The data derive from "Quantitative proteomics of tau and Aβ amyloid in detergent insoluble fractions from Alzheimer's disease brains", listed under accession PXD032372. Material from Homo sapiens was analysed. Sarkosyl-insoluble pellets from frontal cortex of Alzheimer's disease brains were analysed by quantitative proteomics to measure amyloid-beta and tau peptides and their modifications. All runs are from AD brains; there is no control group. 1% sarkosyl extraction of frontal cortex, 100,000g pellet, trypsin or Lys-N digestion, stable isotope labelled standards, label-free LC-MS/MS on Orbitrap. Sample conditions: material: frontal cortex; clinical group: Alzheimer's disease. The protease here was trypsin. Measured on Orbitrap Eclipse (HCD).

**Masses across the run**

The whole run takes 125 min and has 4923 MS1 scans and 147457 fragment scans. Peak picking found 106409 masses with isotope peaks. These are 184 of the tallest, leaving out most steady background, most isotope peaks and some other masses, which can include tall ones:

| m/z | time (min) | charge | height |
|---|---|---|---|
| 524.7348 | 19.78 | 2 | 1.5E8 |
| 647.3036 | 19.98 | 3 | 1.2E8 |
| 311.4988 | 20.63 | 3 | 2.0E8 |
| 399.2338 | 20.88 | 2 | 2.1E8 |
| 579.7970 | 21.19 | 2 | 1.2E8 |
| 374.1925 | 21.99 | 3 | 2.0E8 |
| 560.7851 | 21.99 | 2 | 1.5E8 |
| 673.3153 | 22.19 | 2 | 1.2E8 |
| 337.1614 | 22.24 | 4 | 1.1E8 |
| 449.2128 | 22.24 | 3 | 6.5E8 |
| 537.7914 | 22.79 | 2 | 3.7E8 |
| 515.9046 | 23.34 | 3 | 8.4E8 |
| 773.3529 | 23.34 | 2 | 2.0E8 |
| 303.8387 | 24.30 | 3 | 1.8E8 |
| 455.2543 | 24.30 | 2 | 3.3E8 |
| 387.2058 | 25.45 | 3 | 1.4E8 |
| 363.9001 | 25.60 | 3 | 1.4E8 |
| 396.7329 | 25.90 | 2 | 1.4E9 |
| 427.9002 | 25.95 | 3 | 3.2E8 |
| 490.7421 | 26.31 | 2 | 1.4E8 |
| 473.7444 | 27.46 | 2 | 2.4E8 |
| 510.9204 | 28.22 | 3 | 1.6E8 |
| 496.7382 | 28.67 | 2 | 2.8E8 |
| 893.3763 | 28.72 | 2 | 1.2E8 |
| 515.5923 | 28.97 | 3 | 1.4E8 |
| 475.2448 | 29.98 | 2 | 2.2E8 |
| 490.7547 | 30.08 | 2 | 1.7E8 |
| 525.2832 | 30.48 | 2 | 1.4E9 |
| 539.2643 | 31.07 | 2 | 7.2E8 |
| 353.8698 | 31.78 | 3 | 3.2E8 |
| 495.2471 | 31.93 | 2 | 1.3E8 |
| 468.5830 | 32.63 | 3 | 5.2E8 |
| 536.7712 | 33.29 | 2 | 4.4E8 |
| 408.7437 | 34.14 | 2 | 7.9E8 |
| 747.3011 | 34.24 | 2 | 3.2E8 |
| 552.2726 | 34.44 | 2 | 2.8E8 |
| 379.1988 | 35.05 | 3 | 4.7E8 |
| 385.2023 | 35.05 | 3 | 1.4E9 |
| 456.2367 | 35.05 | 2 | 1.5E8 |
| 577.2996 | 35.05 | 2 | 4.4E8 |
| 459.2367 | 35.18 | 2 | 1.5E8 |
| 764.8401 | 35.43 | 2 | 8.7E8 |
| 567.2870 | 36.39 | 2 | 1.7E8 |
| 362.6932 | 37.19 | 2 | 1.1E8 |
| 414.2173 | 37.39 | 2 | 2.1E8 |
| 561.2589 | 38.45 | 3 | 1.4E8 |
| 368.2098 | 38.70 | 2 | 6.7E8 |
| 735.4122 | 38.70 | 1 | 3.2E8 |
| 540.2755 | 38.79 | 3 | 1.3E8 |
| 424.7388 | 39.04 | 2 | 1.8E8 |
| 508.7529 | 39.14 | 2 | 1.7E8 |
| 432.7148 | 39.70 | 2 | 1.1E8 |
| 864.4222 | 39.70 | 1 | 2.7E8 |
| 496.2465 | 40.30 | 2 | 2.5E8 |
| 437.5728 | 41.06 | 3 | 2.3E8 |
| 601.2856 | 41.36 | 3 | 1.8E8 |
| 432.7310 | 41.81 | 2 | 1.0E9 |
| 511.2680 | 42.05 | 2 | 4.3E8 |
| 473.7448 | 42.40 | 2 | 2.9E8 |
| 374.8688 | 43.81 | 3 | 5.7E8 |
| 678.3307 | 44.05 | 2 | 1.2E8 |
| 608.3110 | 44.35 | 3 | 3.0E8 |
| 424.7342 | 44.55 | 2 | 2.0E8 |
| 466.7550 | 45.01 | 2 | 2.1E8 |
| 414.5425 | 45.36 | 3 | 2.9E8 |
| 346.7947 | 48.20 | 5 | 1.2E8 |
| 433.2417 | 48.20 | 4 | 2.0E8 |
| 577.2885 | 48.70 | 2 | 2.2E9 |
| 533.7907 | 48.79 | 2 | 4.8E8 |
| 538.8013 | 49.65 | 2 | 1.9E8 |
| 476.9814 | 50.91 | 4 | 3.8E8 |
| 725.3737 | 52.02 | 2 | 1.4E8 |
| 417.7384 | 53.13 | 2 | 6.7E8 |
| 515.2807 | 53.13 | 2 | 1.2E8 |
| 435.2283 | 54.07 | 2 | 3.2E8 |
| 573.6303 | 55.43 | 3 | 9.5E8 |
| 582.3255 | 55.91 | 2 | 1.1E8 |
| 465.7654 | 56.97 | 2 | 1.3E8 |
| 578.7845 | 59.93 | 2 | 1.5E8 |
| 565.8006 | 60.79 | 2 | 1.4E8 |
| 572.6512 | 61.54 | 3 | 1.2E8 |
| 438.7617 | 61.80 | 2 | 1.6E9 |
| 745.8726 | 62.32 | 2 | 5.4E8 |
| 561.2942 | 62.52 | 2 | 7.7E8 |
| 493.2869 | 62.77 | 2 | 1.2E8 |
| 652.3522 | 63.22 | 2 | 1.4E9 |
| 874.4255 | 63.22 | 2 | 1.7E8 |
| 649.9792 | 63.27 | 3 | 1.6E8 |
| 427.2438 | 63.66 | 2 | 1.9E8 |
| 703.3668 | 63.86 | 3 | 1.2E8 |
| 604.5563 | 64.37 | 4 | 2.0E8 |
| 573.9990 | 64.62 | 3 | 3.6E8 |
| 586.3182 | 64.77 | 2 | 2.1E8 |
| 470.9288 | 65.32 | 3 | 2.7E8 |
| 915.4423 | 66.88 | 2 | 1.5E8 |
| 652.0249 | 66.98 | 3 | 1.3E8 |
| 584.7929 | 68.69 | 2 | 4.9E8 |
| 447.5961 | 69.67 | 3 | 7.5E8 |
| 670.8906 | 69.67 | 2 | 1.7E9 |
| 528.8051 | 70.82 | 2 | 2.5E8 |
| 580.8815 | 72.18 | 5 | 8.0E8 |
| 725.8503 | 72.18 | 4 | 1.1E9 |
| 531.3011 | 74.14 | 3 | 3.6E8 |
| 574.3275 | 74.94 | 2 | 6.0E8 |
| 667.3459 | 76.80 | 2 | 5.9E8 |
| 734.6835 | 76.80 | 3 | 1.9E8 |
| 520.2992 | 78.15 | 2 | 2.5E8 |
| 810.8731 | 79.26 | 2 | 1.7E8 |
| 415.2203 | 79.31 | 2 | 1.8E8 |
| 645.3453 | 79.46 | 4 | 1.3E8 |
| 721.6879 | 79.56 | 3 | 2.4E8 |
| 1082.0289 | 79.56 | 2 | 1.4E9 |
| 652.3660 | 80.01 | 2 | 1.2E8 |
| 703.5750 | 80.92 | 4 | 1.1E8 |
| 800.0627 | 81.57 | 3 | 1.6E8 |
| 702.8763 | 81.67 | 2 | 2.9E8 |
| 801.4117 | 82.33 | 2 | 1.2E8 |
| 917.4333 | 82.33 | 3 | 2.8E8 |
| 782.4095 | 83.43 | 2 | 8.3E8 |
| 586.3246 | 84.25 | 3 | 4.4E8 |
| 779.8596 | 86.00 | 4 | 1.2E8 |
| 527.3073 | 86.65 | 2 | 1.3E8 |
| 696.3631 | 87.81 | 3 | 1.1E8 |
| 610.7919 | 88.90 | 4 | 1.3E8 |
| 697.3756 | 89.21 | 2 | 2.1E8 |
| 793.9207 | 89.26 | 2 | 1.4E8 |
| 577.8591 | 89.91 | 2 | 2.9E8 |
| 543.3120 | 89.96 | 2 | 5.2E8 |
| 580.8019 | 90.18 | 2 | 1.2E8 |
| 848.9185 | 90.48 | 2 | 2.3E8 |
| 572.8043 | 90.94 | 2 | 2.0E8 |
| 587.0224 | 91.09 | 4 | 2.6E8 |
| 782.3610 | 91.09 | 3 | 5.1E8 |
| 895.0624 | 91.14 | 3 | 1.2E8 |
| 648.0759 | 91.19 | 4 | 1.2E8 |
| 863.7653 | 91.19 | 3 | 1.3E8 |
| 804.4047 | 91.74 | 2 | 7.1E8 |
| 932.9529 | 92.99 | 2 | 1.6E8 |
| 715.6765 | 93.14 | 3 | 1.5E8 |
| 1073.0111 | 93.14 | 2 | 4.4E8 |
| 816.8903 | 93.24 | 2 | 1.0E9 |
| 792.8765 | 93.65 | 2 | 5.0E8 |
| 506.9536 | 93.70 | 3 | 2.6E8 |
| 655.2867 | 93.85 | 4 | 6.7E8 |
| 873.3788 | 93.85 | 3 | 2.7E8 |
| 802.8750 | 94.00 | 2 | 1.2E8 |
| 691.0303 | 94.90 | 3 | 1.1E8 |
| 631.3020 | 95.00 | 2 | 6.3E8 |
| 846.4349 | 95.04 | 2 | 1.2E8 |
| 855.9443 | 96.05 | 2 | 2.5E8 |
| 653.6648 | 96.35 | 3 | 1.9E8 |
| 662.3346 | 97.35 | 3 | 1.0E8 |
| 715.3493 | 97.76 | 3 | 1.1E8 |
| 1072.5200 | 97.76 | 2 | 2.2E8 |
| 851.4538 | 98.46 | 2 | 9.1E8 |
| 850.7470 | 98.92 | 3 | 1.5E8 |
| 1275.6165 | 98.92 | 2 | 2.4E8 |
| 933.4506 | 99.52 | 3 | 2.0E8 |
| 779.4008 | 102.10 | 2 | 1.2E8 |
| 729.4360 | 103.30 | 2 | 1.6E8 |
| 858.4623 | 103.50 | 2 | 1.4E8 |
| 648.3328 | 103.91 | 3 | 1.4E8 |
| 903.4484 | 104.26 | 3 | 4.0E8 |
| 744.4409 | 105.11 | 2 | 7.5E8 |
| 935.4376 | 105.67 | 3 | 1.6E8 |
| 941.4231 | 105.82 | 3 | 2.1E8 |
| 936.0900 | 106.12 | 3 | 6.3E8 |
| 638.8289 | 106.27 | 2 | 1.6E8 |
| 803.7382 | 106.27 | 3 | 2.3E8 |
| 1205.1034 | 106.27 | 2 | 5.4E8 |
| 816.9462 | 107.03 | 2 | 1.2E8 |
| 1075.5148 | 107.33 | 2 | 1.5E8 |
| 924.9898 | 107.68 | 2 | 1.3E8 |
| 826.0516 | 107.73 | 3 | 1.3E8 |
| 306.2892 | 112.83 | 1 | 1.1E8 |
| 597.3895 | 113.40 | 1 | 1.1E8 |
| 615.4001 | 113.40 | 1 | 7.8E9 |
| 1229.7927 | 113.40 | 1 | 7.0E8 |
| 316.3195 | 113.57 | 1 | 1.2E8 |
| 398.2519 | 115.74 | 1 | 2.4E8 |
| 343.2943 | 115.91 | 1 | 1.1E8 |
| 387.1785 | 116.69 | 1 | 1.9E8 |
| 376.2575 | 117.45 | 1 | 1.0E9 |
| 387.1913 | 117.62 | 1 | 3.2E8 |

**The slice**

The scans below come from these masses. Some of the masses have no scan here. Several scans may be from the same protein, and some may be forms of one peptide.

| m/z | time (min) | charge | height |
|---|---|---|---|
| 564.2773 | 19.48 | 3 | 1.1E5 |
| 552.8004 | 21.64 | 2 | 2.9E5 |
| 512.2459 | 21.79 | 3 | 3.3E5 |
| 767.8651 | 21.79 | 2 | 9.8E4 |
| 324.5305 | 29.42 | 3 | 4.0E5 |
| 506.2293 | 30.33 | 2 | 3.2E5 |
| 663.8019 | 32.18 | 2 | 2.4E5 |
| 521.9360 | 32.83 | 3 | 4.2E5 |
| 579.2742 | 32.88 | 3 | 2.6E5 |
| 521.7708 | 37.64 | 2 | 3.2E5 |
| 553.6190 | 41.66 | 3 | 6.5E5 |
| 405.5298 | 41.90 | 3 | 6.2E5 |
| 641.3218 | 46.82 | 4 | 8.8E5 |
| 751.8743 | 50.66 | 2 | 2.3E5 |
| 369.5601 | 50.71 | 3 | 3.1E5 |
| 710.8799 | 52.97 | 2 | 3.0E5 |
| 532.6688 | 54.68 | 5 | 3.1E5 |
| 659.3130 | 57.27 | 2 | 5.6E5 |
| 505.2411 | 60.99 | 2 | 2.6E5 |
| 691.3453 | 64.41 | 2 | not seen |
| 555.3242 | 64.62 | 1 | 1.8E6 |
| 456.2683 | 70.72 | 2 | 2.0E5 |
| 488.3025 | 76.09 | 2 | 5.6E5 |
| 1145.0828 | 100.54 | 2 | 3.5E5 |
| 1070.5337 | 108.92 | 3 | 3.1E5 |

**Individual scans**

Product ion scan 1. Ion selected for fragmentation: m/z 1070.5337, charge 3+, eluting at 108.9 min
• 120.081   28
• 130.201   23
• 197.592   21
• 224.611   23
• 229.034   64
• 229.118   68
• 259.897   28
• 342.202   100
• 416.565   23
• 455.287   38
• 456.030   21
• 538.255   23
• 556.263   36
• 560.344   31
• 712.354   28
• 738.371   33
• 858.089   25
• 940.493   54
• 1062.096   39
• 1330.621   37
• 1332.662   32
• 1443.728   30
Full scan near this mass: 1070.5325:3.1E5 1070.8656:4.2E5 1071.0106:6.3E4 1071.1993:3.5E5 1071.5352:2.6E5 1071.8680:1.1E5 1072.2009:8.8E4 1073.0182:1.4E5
Peak assignments: [(560.34, "y6"), (1330.62, "y12"), (1443.73, "y13"), (229.12, "b2"), (342.20, "b3"), (455.29, "b4"), (940.49, "b8"), (556.26, "internal PLDTE"), (120.08, "imm(F)")]
Potential peptides:
1. DILLC(cam)DPIPLDTEVTALSEDEYFSAGVVK - 0.90

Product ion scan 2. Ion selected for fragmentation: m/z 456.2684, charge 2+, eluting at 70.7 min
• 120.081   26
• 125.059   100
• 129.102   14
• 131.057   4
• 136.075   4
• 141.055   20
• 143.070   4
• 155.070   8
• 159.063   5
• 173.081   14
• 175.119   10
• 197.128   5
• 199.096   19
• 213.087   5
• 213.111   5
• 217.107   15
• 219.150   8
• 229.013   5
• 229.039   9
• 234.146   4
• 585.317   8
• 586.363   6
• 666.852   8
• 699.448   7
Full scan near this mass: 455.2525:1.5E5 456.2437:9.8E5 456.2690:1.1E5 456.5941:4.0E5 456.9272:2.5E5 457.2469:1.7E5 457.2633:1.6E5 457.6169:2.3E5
Peak assignments: [(175.12, "y1"), (586.36, "y5"), (699.45, "y6"), (213.09, "b2")]
Potential peptides:
1. DPLNLALR - 0.70

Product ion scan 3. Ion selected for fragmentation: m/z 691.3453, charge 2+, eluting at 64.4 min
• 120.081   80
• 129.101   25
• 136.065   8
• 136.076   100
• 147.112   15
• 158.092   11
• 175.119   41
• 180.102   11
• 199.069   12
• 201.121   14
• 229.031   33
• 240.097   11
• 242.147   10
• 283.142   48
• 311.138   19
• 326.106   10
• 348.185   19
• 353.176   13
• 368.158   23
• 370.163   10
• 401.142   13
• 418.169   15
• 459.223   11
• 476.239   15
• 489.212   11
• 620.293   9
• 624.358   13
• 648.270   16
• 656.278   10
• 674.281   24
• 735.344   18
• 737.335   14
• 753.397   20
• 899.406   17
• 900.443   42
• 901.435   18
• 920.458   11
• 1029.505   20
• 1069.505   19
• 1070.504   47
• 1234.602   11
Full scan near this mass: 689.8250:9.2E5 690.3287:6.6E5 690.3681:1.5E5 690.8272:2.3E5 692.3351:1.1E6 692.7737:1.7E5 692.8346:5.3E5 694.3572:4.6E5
Peak assignments: [(175.12, "y1"), (624.36, "y5"), (753.40, "y6"), (1029.51, "y8"), (240.10, "b2"), (353.18, "b3"), (158.09, "y1-NH3"), (120.08, "imm(F)")]
Potential peptides:
1. (pyro)-QQLEFEAQHIR - 0.99

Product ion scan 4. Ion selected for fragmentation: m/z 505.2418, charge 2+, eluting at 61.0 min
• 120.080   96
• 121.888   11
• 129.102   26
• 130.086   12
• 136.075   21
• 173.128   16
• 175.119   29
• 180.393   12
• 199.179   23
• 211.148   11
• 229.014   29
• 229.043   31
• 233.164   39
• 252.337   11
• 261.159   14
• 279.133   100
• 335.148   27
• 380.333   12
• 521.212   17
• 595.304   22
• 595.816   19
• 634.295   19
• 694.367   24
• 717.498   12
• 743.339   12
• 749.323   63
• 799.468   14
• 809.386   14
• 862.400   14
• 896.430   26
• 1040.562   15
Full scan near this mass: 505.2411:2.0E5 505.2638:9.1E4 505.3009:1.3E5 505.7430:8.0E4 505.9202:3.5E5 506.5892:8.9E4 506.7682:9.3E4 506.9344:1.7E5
Peak assignments: [(175.12, "y1"), (335.15, "y2"), (521.21, "y4"), (634.30, "y5"), (749.32, "y6"), (862.40, "y7"), (261.16, "b2"), (233.16, "a2"), (120.08, "imm(F)")]
Potential peptides:
1. FLDIADC(cam)R - 0.99

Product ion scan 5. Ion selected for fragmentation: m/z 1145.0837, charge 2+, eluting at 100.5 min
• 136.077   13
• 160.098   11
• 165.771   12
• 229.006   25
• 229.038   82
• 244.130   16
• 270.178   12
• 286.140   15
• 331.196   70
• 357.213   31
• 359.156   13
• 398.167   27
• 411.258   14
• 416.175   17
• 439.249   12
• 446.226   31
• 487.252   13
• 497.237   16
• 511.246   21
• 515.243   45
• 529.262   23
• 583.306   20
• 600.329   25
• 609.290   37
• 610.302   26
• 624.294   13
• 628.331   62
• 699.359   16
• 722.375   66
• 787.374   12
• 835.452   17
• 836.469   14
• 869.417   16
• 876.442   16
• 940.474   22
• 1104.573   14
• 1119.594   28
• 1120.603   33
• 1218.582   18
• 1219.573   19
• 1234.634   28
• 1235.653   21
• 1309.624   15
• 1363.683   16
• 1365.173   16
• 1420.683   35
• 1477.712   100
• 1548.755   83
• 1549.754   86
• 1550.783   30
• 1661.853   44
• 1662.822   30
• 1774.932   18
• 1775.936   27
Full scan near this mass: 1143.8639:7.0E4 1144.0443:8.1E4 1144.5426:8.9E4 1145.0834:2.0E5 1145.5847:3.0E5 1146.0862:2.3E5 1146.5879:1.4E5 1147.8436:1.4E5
Peak assignments: [(331.20, "y3"), (446.23, "y4"), (609.29, "y5"), (722.38, "y6"), (835.45, "y7"), (1119.59, "y10"), (1234.63, "y11"), (1363.68, "y12"), (1420.68, "y13"), (1477.71, "y14"), (1548.76, "y15"), (1661.85, "y16"), (1774.93, "y17"), (359.16, "b4"), (416.18, "b5"), (515.24, "b6"), (628.33, "b7"), (398.17, "b5-H2O"), (497.24, "b6-H2O"), (1550.78, "b17-NH3"), (244.13, "a3"), (487.25, "a6"), (357.21, "internal SGVL"), (136.08, "imm(Y)"), (1120.60, "y10+i"), (1549.75, "y15+i"), (1775.94, "y17+i")]
Potential peptides:
1. GDVSGVLIAGGEN(deam)GNIILYDPSK - 0.85
2. GDVSGVLIAGGENGN(deam)IILYDPSK - 0.10
Same sequence; the site is what is uncertain.

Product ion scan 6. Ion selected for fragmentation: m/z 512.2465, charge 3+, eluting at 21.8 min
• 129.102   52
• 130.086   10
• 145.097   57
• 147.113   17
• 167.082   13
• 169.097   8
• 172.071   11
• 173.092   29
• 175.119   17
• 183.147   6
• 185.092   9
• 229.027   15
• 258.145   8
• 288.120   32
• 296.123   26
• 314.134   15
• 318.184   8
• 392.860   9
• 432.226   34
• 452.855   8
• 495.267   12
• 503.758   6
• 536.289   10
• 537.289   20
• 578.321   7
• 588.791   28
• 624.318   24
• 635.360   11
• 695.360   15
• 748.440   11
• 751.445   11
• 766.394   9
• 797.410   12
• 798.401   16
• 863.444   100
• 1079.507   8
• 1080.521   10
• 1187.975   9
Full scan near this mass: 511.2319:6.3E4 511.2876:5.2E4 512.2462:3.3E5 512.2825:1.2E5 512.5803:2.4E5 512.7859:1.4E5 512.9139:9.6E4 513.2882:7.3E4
Peak assignments: [(175.12, "y1"), (537.29, "y4"), (624.32, "y5"), (695.36, "y6"), (766.39, "y7"), (863.44, "y8"), (432.23, "y8^2"), (1079.51, "y10"), (588.79, "y11^2"), (173.09, "b2"), (288.12, "b3"), (145.10, "a2"), (167.08, "internal PS-H2O"), (169.10, "internal AP"), (185.09, "internal PS"), (296.12, "internal PSE-H2O"), (314.13, "internal PSE")]
Potential peptides:
1. TADAPSEPAASPHQR - 0.99

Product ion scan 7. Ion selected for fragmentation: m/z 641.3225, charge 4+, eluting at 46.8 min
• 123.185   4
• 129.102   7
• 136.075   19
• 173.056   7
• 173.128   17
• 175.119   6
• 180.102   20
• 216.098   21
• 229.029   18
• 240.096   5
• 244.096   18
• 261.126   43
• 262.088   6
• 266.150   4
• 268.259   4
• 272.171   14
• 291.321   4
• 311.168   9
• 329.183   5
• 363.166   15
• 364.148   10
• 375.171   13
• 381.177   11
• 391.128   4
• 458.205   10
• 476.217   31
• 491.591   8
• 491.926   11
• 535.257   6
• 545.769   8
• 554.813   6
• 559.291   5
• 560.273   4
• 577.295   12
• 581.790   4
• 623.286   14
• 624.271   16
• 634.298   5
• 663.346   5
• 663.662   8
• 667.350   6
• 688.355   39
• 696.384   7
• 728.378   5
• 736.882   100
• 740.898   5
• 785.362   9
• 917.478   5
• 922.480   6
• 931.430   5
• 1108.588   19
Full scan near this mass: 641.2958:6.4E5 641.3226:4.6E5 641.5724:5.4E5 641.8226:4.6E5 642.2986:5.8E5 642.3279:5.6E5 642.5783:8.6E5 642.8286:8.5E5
Peak assignments: [(175.12, "y1"), (272.17, "y2"), (329.18, "y5^2"), (922.48, "y7"), (688.36, "y11^2"), (736.88, "y12^2"), (491.59, "y12^3"), (173.06, "b2"), (244.10, "b3"), (581.79, "y9-NH3^2"), (728.38, "y12-NH3^2"), (667.35, "b7-H2O"), (216.10, "a3"), (136.08, "imm(Y)"), (491.93, "y12^3+i")]
Potential peptides:
1. GDALSLQQNYPPVQEHQQKEPR - 0.90

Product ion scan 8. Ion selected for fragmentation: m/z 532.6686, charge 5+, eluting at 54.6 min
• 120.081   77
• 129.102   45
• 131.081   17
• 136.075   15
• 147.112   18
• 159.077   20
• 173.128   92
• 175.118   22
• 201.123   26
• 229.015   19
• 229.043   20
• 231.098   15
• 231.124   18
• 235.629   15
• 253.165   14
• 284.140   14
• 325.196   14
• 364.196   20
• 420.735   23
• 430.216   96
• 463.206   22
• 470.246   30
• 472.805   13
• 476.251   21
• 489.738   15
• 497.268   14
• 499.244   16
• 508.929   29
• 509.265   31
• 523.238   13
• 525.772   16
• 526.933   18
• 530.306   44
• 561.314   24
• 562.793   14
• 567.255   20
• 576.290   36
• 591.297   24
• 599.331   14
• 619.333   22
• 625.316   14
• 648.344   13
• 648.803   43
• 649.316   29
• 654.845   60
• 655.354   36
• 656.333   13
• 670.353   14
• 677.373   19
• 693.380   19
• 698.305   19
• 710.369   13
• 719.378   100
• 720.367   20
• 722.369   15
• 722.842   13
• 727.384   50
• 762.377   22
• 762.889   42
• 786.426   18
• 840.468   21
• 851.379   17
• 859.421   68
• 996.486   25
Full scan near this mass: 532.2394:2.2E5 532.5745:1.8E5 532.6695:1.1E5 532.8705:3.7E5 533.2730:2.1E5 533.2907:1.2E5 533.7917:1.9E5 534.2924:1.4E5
Peak assignments: [(175.12, "y1"), (470.25, "y4"), (235.63, "y4^2"), (670.35, "y6"), (727.38, "y7"), (364.20, "y7^2"), (840.47, "y8"), (420.74, "y8^2"), (530.31, "b4"), (677.37, "b5"), (476.25, "y9-H2O^2"), (591.30, "y11-NH3^2"), (253.17, "b2-NH3"), (722.84, "b13-NH3^2"), (120.08, "imm(F)"), (136.08, "imm(Y)")]
Potential peptides:
1. LRPYFEGLSHSSSQTEIGSIHSAR - 0.90

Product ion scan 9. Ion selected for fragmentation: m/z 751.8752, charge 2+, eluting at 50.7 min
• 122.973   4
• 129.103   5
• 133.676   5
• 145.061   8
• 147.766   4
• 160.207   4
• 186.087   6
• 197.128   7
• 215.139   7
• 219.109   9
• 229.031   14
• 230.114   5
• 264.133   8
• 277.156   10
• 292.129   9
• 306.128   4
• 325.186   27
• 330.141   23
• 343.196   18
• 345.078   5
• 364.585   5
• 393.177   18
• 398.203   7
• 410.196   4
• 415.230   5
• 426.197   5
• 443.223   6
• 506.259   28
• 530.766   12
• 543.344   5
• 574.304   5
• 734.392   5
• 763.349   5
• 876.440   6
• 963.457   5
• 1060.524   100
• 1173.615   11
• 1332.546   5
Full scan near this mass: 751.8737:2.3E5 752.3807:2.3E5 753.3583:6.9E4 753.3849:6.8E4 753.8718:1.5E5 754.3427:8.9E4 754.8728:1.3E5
Peak assignments: [(506.26, "y4"), (763.35, "y6"), (876.44, "y7"), (963.46, "y8"), (1060.52, "y9"), (530.77, "y9^2"), (1173.62, "y10"), (145.06, "b2"), (330.14, "b4"), (443.22, "b5"), (426.20, "b5-NH3"), (415.23, "a5"), (186.09, "internal GQ")]
Potential peptides:
1. SGGQLPSLQEETTR - 0.99

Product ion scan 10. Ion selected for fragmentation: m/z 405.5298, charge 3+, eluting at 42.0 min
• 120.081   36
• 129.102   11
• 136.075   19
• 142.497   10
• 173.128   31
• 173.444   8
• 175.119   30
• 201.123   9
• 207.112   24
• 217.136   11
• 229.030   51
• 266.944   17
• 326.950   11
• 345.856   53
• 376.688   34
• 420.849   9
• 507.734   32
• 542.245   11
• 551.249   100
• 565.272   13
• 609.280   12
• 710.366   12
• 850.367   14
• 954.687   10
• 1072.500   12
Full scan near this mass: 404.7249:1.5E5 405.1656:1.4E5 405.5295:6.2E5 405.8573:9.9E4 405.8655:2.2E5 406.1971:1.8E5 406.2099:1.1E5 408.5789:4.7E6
Peak assignments: [(175.12, "y1"), (376.69, "y5^2"), (507.73, "y7^2"), (551.25, "y8^2"), (201.12, "b2"), (850.37, "y6-NH3"), (542.25, "y8-H2O^2"), (173.13, "a2"), (120.08, "imm(F)"), (136.08, "imm(Y)")]
Potential peptides:
1. LSFDEEYRR - 0.95

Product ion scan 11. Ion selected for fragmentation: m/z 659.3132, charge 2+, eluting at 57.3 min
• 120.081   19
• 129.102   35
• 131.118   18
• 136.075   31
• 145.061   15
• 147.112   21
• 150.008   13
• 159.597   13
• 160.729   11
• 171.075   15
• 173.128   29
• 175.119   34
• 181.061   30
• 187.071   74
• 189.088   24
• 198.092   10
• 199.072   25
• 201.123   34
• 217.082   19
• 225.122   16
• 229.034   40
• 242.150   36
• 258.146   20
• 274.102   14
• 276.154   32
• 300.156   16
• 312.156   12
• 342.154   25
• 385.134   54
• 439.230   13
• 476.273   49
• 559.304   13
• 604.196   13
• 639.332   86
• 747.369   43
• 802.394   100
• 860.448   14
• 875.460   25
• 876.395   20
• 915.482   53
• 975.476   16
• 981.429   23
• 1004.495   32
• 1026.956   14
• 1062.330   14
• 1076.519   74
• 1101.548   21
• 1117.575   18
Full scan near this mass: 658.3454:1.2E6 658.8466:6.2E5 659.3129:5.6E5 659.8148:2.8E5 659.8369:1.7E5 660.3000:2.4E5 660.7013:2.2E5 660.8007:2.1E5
Peak assignments: [(147.11, "y1"), (276.15, "y2"), (476.27, "y4"), (639.33, "y5"), (802.39, "y6"), (915.48, "y7"), (1101.55, "y9"), (217.08, "b2"), (274.10, "b3"), (129.10, "y1-H2O"), (258.15, "y2-H2O"), (199.07, "b2-H2O"), (385.13, "b4-H2O"), (189.09, "a2"), (300.16, "internal GEL"), (136.08, "imm(Y)")]
Potential peptides:
1. ESGELYYSIEK - 0.99

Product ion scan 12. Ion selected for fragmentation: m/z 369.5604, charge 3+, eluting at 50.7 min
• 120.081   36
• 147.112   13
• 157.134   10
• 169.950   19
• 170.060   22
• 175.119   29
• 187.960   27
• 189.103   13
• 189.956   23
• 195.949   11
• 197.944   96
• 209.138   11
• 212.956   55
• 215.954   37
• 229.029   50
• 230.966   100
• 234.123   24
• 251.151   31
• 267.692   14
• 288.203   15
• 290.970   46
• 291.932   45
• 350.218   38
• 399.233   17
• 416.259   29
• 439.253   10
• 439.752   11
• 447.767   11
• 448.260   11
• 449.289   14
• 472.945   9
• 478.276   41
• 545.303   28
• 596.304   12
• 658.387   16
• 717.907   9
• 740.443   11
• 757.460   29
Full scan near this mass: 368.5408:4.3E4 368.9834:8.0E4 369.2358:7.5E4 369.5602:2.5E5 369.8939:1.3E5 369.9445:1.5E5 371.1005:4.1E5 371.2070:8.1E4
Peak assignments: [(175.12, "y1"), (288.20, "y2"), (416.26, "y3"), (545.30, "y4"), (658.39, "y5"), (757.46, "y6"), (447.77, "y7^2"), (350.22, "b3"), (449.29, "b4"), (399.23, "y3-NH3"), (740.44, "y6-NH3"), (439.25, "y7-NH3^2"), (439.75, "y7-NH3^2+i")]
Potential peptides:
1. VLHVLEQIR - 0.99

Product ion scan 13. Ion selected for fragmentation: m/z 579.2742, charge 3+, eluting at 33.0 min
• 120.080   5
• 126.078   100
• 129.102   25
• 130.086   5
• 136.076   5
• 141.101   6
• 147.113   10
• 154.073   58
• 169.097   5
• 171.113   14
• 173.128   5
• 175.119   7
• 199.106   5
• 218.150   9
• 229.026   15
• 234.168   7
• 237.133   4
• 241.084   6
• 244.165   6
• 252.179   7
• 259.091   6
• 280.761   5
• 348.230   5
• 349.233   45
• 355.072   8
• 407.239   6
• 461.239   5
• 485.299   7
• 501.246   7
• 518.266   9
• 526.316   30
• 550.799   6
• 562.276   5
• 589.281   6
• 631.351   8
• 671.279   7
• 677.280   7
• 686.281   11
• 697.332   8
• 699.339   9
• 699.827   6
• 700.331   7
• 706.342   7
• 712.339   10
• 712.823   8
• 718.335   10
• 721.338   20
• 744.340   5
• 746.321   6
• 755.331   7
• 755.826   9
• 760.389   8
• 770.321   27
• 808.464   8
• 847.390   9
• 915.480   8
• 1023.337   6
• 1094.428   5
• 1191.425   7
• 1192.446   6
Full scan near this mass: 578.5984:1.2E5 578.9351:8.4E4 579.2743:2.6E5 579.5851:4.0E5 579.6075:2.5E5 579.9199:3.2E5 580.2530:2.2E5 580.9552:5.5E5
Peak assignments: [(147.11, "y1"), (218.15, "y2"), (461.24, "y4"), (718.34, "y6"), (847.39, "y7"), (518.27, "b4"), (631.35, "b5"), (760.39, "b6"), (129.10, "y1-H2O"), (130.09, "y1-NH3"), (700.33, "y6-H2O"), (501.25, "b4-NH3"), (120.08, "imm(F)")]
Potential peptides:
1. KNFQLEEEEQNEAK - 0.90

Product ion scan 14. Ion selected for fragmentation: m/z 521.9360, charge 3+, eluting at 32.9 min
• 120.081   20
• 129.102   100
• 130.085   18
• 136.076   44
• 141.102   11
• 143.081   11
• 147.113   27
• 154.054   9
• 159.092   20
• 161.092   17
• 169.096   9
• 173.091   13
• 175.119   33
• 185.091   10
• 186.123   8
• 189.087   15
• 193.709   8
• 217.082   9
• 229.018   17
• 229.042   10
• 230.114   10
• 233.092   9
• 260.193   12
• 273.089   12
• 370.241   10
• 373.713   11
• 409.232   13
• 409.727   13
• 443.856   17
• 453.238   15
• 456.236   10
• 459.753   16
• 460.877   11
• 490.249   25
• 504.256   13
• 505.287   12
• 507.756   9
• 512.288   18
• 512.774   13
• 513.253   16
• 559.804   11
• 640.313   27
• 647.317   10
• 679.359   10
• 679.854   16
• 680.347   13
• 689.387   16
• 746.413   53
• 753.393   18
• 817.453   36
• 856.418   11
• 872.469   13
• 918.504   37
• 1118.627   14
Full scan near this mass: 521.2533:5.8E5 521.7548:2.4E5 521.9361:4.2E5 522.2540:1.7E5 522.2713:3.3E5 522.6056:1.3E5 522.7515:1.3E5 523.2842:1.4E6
Peak assignments: [(175.12, "y1"), (689.39, "y6"), (746.41, "y7"), (373.71, "y7^2"), (817.45, "y8"), (409.23, "y8^2"), (918.50, "y9"), (459.75, "y9^2"), (1118.63, "y11"), (559.80, "y11^2"), (189.09, "b2"), (679.36, "y13-H2O^2"), (679.85, "y13-NH3^2"), (161.09, "a2"), (230.11, "internal TAG")]
Potential peptides:
1. STQESLTAGGTDLKR - 0.99

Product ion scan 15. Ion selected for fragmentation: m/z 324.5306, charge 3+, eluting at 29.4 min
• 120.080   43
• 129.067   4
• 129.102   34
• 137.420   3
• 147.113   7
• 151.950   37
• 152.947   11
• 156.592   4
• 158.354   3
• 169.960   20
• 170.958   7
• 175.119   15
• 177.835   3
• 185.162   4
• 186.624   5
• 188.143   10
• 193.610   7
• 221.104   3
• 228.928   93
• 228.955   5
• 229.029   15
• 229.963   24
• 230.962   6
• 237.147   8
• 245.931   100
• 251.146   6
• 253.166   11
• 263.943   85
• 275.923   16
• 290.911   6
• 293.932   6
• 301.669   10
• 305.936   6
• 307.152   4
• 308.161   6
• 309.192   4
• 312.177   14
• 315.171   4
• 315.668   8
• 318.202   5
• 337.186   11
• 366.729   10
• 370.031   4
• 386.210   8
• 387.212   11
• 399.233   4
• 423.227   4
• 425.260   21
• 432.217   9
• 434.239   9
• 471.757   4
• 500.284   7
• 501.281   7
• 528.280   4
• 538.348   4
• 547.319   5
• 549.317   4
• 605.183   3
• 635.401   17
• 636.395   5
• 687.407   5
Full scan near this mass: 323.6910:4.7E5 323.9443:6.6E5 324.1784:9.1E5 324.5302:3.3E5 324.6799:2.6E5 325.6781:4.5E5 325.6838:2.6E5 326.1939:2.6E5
Peak assignments: [(175.12, "y1"), (312.18, "y2"), (156.59, "y2^2"), (425.26, "y3"), (538.35, "y4"), (635.40, "y5"), (318.20, "y5^2"), (366.73, "y6^2"), (337.19, "b3"), (434.24, "b4"), (547.32, "b5"), (399.23, "b7^2"), (309.19, "a3")]
Potential peptides:
1. (pyro)-QKPPIIHR - 0.99

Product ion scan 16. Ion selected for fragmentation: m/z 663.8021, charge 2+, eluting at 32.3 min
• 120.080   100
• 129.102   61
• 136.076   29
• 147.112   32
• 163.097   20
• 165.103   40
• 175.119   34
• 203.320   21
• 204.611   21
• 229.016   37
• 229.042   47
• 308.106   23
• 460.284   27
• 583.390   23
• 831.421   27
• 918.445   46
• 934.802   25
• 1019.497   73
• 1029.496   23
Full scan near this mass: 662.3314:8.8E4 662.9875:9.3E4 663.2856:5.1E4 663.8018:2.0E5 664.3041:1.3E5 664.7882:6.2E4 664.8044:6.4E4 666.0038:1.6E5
Peak assignments: [(147.11, "y1"), (460.28, "y4"), (831.42, "y7"), (918.45, "y8"), (1019.50, "y9"), (308.11, "b2"), (129.10, "y1-H2O"), (120.08, "imm(F)")]
Potential peptides:
1. FC(cam)TSNQEAIEK - 0.99

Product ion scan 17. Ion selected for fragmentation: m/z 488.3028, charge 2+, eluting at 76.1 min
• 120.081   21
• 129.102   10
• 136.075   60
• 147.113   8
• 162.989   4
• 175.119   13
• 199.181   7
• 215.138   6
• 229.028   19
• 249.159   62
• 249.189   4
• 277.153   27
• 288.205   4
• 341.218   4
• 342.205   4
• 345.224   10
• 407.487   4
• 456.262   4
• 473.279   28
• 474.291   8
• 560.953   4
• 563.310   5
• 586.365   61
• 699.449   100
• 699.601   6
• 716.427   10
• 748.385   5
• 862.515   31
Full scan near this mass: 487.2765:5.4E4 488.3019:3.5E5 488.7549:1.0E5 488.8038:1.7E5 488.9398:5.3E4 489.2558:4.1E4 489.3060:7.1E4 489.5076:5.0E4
Peak assignments: [(175.12, "y1"), (288.21, "y2"), (345.22, "y3"), (473.28, "y4"), (586.37, "y5"), (699.45, "y6"), (862.52, "y7"), (277.15, "b2"), (456.26, "y4-NH3"), (249.16, "a2"), (136.08, "imm(Y)")]
Potential peptides:
1. LYLLQGIR - 0.99

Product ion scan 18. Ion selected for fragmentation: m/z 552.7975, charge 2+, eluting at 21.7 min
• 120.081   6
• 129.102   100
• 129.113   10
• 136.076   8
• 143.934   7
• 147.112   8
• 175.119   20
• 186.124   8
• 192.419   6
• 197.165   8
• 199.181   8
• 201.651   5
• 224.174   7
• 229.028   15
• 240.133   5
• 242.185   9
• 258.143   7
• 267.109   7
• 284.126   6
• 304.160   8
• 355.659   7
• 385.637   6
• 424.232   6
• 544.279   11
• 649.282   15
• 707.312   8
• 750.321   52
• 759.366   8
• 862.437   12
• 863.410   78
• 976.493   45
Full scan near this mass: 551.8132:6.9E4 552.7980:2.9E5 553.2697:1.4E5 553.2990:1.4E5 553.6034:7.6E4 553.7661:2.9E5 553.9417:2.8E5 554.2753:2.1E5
Peak assignments: [(175.12, "y1"), (304.16, "y2"), (649.28, "y5"), (750.32, "y6"), (863.41, "y7"), (976.49, "y8"), (242.19, "b2"), (224.17, "b2-H2O"), (544.28, "precursor-NH3^2"), (129.11, "imm(R)")]
Potential peptides:
1. KLITSEEER - 0.99

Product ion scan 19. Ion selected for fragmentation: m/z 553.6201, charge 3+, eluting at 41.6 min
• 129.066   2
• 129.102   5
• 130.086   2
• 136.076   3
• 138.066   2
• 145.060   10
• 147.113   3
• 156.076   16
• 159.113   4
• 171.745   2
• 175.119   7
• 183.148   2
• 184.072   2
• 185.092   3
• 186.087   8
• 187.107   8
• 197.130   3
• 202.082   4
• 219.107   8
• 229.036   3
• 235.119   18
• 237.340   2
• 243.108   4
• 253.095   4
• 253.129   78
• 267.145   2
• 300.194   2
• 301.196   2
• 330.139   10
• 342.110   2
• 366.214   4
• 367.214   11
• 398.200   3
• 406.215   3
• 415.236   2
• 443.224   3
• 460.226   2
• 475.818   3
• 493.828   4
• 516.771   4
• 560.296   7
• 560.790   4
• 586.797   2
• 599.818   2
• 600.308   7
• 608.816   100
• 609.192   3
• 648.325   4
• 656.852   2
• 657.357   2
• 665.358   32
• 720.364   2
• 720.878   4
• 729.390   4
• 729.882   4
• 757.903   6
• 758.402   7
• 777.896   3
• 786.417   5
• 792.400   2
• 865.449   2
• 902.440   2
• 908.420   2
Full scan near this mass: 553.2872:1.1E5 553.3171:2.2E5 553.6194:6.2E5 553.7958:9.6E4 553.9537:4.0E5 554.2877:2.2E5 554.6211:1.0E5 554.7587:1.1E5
Compared with scan 9, the neutral mass is about 156.10 Da heavier. Recurring here: scan 9's b2, b4 and b5. Moved by the same mass, divided by the ion's charge: that scan's y9^2 to 608.82 (y10^2 here).
Peak assignments: [(175.12, "y1"), (460.23, "y7^2"), (516.77, "y8^2"), (560.30, "y9^2"), (608.82, "y10^2"), (665.36, "y11^2"), (729.39, "y12^2"), (757.90, "y13^2"), (786.42, "y14^2"), (145.06, "b2"), (202.08, "b3"), (330.14, "b4"), (443.22, "b5"), (415.24, "y3-NH3"), (902.44, "y7-NH3"), (599.82, "y10-H2O^2"), (600.31, "y10-NH3^2"), (656.85, "y11-NH3^2"), (720.88, "y12-NH3^2"), (777.90, "y14-NH3^2"), (184.07, "b3-H2O"), (185.09, "internal PS"), (186.09, "internal GQ"), (243.11, "internal GGQ"), (657.36, "y11-NH3^2+i"), (758.40, "y13^2+i")]
Potential peptides:
1. SGGQLPSLQEETTRR - 0.99

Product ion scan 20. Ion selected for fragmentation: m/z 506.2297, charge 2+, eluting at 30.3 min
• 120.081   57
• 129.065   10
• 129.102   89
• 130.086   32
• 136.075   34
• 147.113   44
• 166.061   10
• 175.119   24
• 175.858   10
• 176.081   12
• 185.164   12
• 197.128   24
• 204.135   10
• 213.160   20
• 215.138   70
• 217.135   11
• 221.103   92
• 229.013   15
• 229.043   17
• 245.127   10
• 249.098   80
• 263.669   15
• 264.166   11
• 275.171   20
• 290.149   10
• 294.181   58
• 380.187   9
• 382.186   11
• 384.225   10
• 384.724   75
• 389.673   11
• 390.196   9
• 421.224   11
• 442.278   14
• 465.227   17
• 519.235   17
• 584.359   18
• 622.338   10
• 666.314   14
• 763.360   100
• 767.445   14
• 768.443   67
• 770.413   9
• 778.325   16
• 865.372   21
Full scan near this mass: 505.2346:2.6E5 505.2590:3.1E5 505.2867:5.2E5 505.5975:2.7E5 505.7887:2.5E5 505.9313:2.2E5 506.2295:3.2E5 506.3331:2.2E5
Peak assignments: [(147.11, "y1"), (275.17, "y3"), (390.20, "y4"), (519.24, "y5"), (666.31, "y6"), (763.36, "y7"), (382.19, "y7^2"), (249.10, "b2"), (129.10, "y1-H2O"), (130.09, "y1-NH3"), (221.10, "a2"), (120.08, "imm(F)")]
Potential peptides:
1. (pyro)-QHPFEDGAK - 0.99

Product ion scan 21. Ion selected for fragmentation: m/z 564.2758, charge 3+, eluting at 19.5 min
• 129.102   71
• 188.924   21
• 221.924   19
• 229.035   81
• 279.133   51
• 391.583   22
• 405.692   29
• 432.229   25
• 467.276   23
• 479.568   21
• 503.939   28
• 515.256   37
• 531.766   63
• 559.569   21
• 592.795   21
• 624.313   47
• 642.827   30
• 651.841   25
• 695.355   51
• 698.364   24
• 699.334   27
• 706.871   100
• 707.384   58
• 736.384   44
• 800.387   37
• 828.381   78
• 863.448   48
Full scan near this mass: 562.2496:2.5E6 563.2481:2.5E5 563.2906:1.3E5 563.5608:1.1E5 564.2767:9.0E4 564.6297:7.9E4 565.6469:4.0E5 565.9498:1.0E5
Relative to scan 6, this peptide measures about 156.09 Da heavier. The peaks in common include that scan's y5, y6, y8 and y8^2.
Peak assignments: [(624.31, "y5"), (695.36, "y6"), (863.45, "y8"), (432.23, "y8^2"), (515.26, "b5"), (699.33, "b7"), (828.38, "b8"), (405.69, "b8-H2O^2"), (800.39, "a8")]
Potential peptides:
1. RTADAPSEPAASPHQR - 0.90

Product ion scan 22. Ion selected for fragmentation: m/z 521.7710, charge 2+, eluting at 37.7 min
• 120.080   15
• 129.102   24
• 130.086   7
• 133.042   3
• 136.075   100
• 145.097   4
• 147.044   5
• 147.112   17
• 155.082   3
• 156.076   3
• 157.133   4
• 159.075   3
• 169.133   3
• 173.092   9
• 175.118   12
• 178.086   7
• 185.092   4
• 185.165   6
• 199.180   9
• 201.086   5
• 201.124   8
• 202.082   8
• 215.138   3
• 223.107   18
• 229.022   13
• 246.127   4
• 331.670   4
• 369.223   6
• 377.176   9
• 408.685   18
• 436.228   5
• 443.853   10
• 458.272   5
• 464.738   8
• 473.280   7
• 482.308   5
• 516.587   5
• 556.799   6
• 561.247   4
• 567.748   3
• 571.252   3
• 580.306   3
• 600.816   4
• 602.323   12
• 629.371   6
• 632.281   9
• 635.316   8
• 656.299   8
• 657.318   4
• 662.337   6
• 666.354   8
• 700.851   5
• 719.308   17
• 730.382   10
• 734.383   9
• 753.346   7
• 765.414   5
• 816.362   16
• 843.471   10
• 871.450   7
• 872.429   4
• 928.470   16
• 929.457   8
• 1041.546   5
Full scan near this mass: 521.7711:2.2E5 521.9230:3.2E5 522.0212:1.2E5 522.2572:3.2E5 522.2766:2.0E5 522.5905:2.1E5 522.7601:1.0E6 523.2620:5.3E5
Peak assignments: [(175.12, "y1"), (561.25, "y4"), (632.28, "y5"), (719.31, "y6"), (816.36, "y7"), (408.69, "y7^2"), (929.46, "y8"), (199.18, "a2"), (133.04, "imm(C(cam))")]
Potential peptides:
1. LLPSAC(cam)PER - 0.99

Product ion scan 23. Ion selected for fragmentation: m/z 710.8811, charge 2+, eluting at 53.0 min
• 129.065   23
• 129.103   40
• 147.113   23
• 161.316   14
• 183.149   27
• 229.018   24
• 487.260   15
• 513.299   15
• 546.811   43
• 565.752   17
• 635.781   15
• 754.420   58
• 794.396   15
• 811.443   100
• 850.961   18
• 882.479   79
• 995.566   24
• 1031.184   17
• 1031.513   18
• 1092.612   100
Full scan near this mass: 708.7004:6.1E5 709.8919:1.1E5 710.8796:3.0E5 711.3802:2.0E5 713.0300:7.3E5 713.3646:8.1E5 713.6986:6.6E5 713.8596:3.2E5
Peak assignments: [(487.26, "y5"), (754.42, "y8"), (811.44, "y9"), (882.48, "y10"), (995.57, "y11"), (1092.61, "y12"), (546.81, "y12^2"), (129.07, "b2")]
Potential peptides:
1. AGAEPLAGPGISPGAR - 0.90

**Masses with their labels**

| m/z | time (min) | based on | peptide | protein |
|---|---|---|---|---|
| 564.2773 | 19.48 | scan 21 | RTADAPSEPAASPHQR | FAM171A1 |
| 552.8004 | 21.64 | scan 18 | KLITSEEER | TP53BP1 |
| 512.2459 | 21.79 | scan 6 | TADAPSEPAASPHQR | FAM171A1 |
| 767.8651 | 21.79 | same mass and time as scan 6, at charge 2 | TADAPSEPAASPHQR | FAM171A1 |
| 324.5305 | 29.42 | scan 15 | (pyro)-QKPPIIHR | GAK |
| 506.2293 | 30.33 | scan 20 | (pyro)-QHPFEDGAK | GAK |
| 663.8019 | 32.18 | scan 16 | FC(cam)TSNQEAIEK | REXO1 |
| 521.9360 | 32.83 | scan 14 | STQESLTAGGTDLKR | LRRC41 |
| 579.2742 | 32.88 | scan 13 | KNFQLEEEEQNEAK | NUB1 |
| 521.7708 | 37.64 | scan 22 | LLPSAC(cam)PER | APC2 |
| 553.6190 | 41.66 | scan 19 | SGGQLPSLQEETTRR | FAM171A1 |
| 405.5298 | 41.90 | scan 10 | LSFDEEYRR | APC2 |
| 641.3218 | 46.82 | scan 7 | GDALSLQQNYPPVQEHQQKEPR | FAM171A1 |
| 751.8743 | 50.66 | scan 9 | SGGQLPSLQEETTR | FAM171A1 |
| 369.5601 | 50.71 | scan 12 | VLHVLEQIR | APC2 |
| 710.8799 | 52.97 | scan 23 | AGAEPLAGPGISPGAR | APC2 |
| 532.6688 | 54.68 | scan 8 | LRPYFEGLSHSSSQTEIGSIHSAR | PACS2 |
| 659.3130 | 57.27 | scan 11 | ESGELYYSIEK | TP53BP1 |
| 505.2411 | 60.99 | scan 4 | FLDIADC(cam)R | APC2 |
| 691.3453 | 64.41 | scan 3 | (pyro)-QQLEFEAQHIR | APC2 |
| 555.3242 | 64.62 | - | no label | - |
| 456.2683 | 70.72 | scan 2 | DPLNLALR (uncertain) | APC2, if the peptide is right |
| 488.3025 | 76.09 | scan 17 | LYLLQGIR | NUB1 |
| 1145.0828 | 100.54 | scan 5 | GDVSGVLIAGGEN(deam)GNIILYDPSK (site uncertain) | SEC31A |
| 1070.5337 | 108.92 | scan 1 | DILLC(cam)DPIPLDTEVTALSEDEYFSAGVVK | TP53BP1 |

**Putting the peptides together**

- Scans 1, 11 and 18: 3 peptides of TP53-binding protein 1 (TP53BP1, Q12888). These scans cover residues 1531-1559, 1564-1574 and 1669-1677 of its 1972 residues.
- Scans 3, 4, 10, 12, 22 and 23: 6 peptides of Adenomatous polyposis coli protein 2 (APC2, O95996). These scans cover residues 185-195, 370-378, 421-429, 1011-1026, 1240-1247 and 1296-1304 of its 2303 residues. Scan 2 may belong here too.
- Scans 6, 7, 9, 19 and 21: 5 peptides of Protein FAM171A1 (FAM171A1, Q5VUB5). These scans cover residues 757-778 and 824-853 of its 890 residues.
- Scans 13 and 17: 2 peptides of NEDD8 ultimate buster 1 (NUB1, Q9Y5A7). These scans cover residues 167-180 and 342-349 of its 615 residues.
- Scans 15 and 20: 2 peptides of Cyclin-G-associated kinase (GAK, O14976). These scans cover residues 165-172 and 260-268 of its 1311 residues.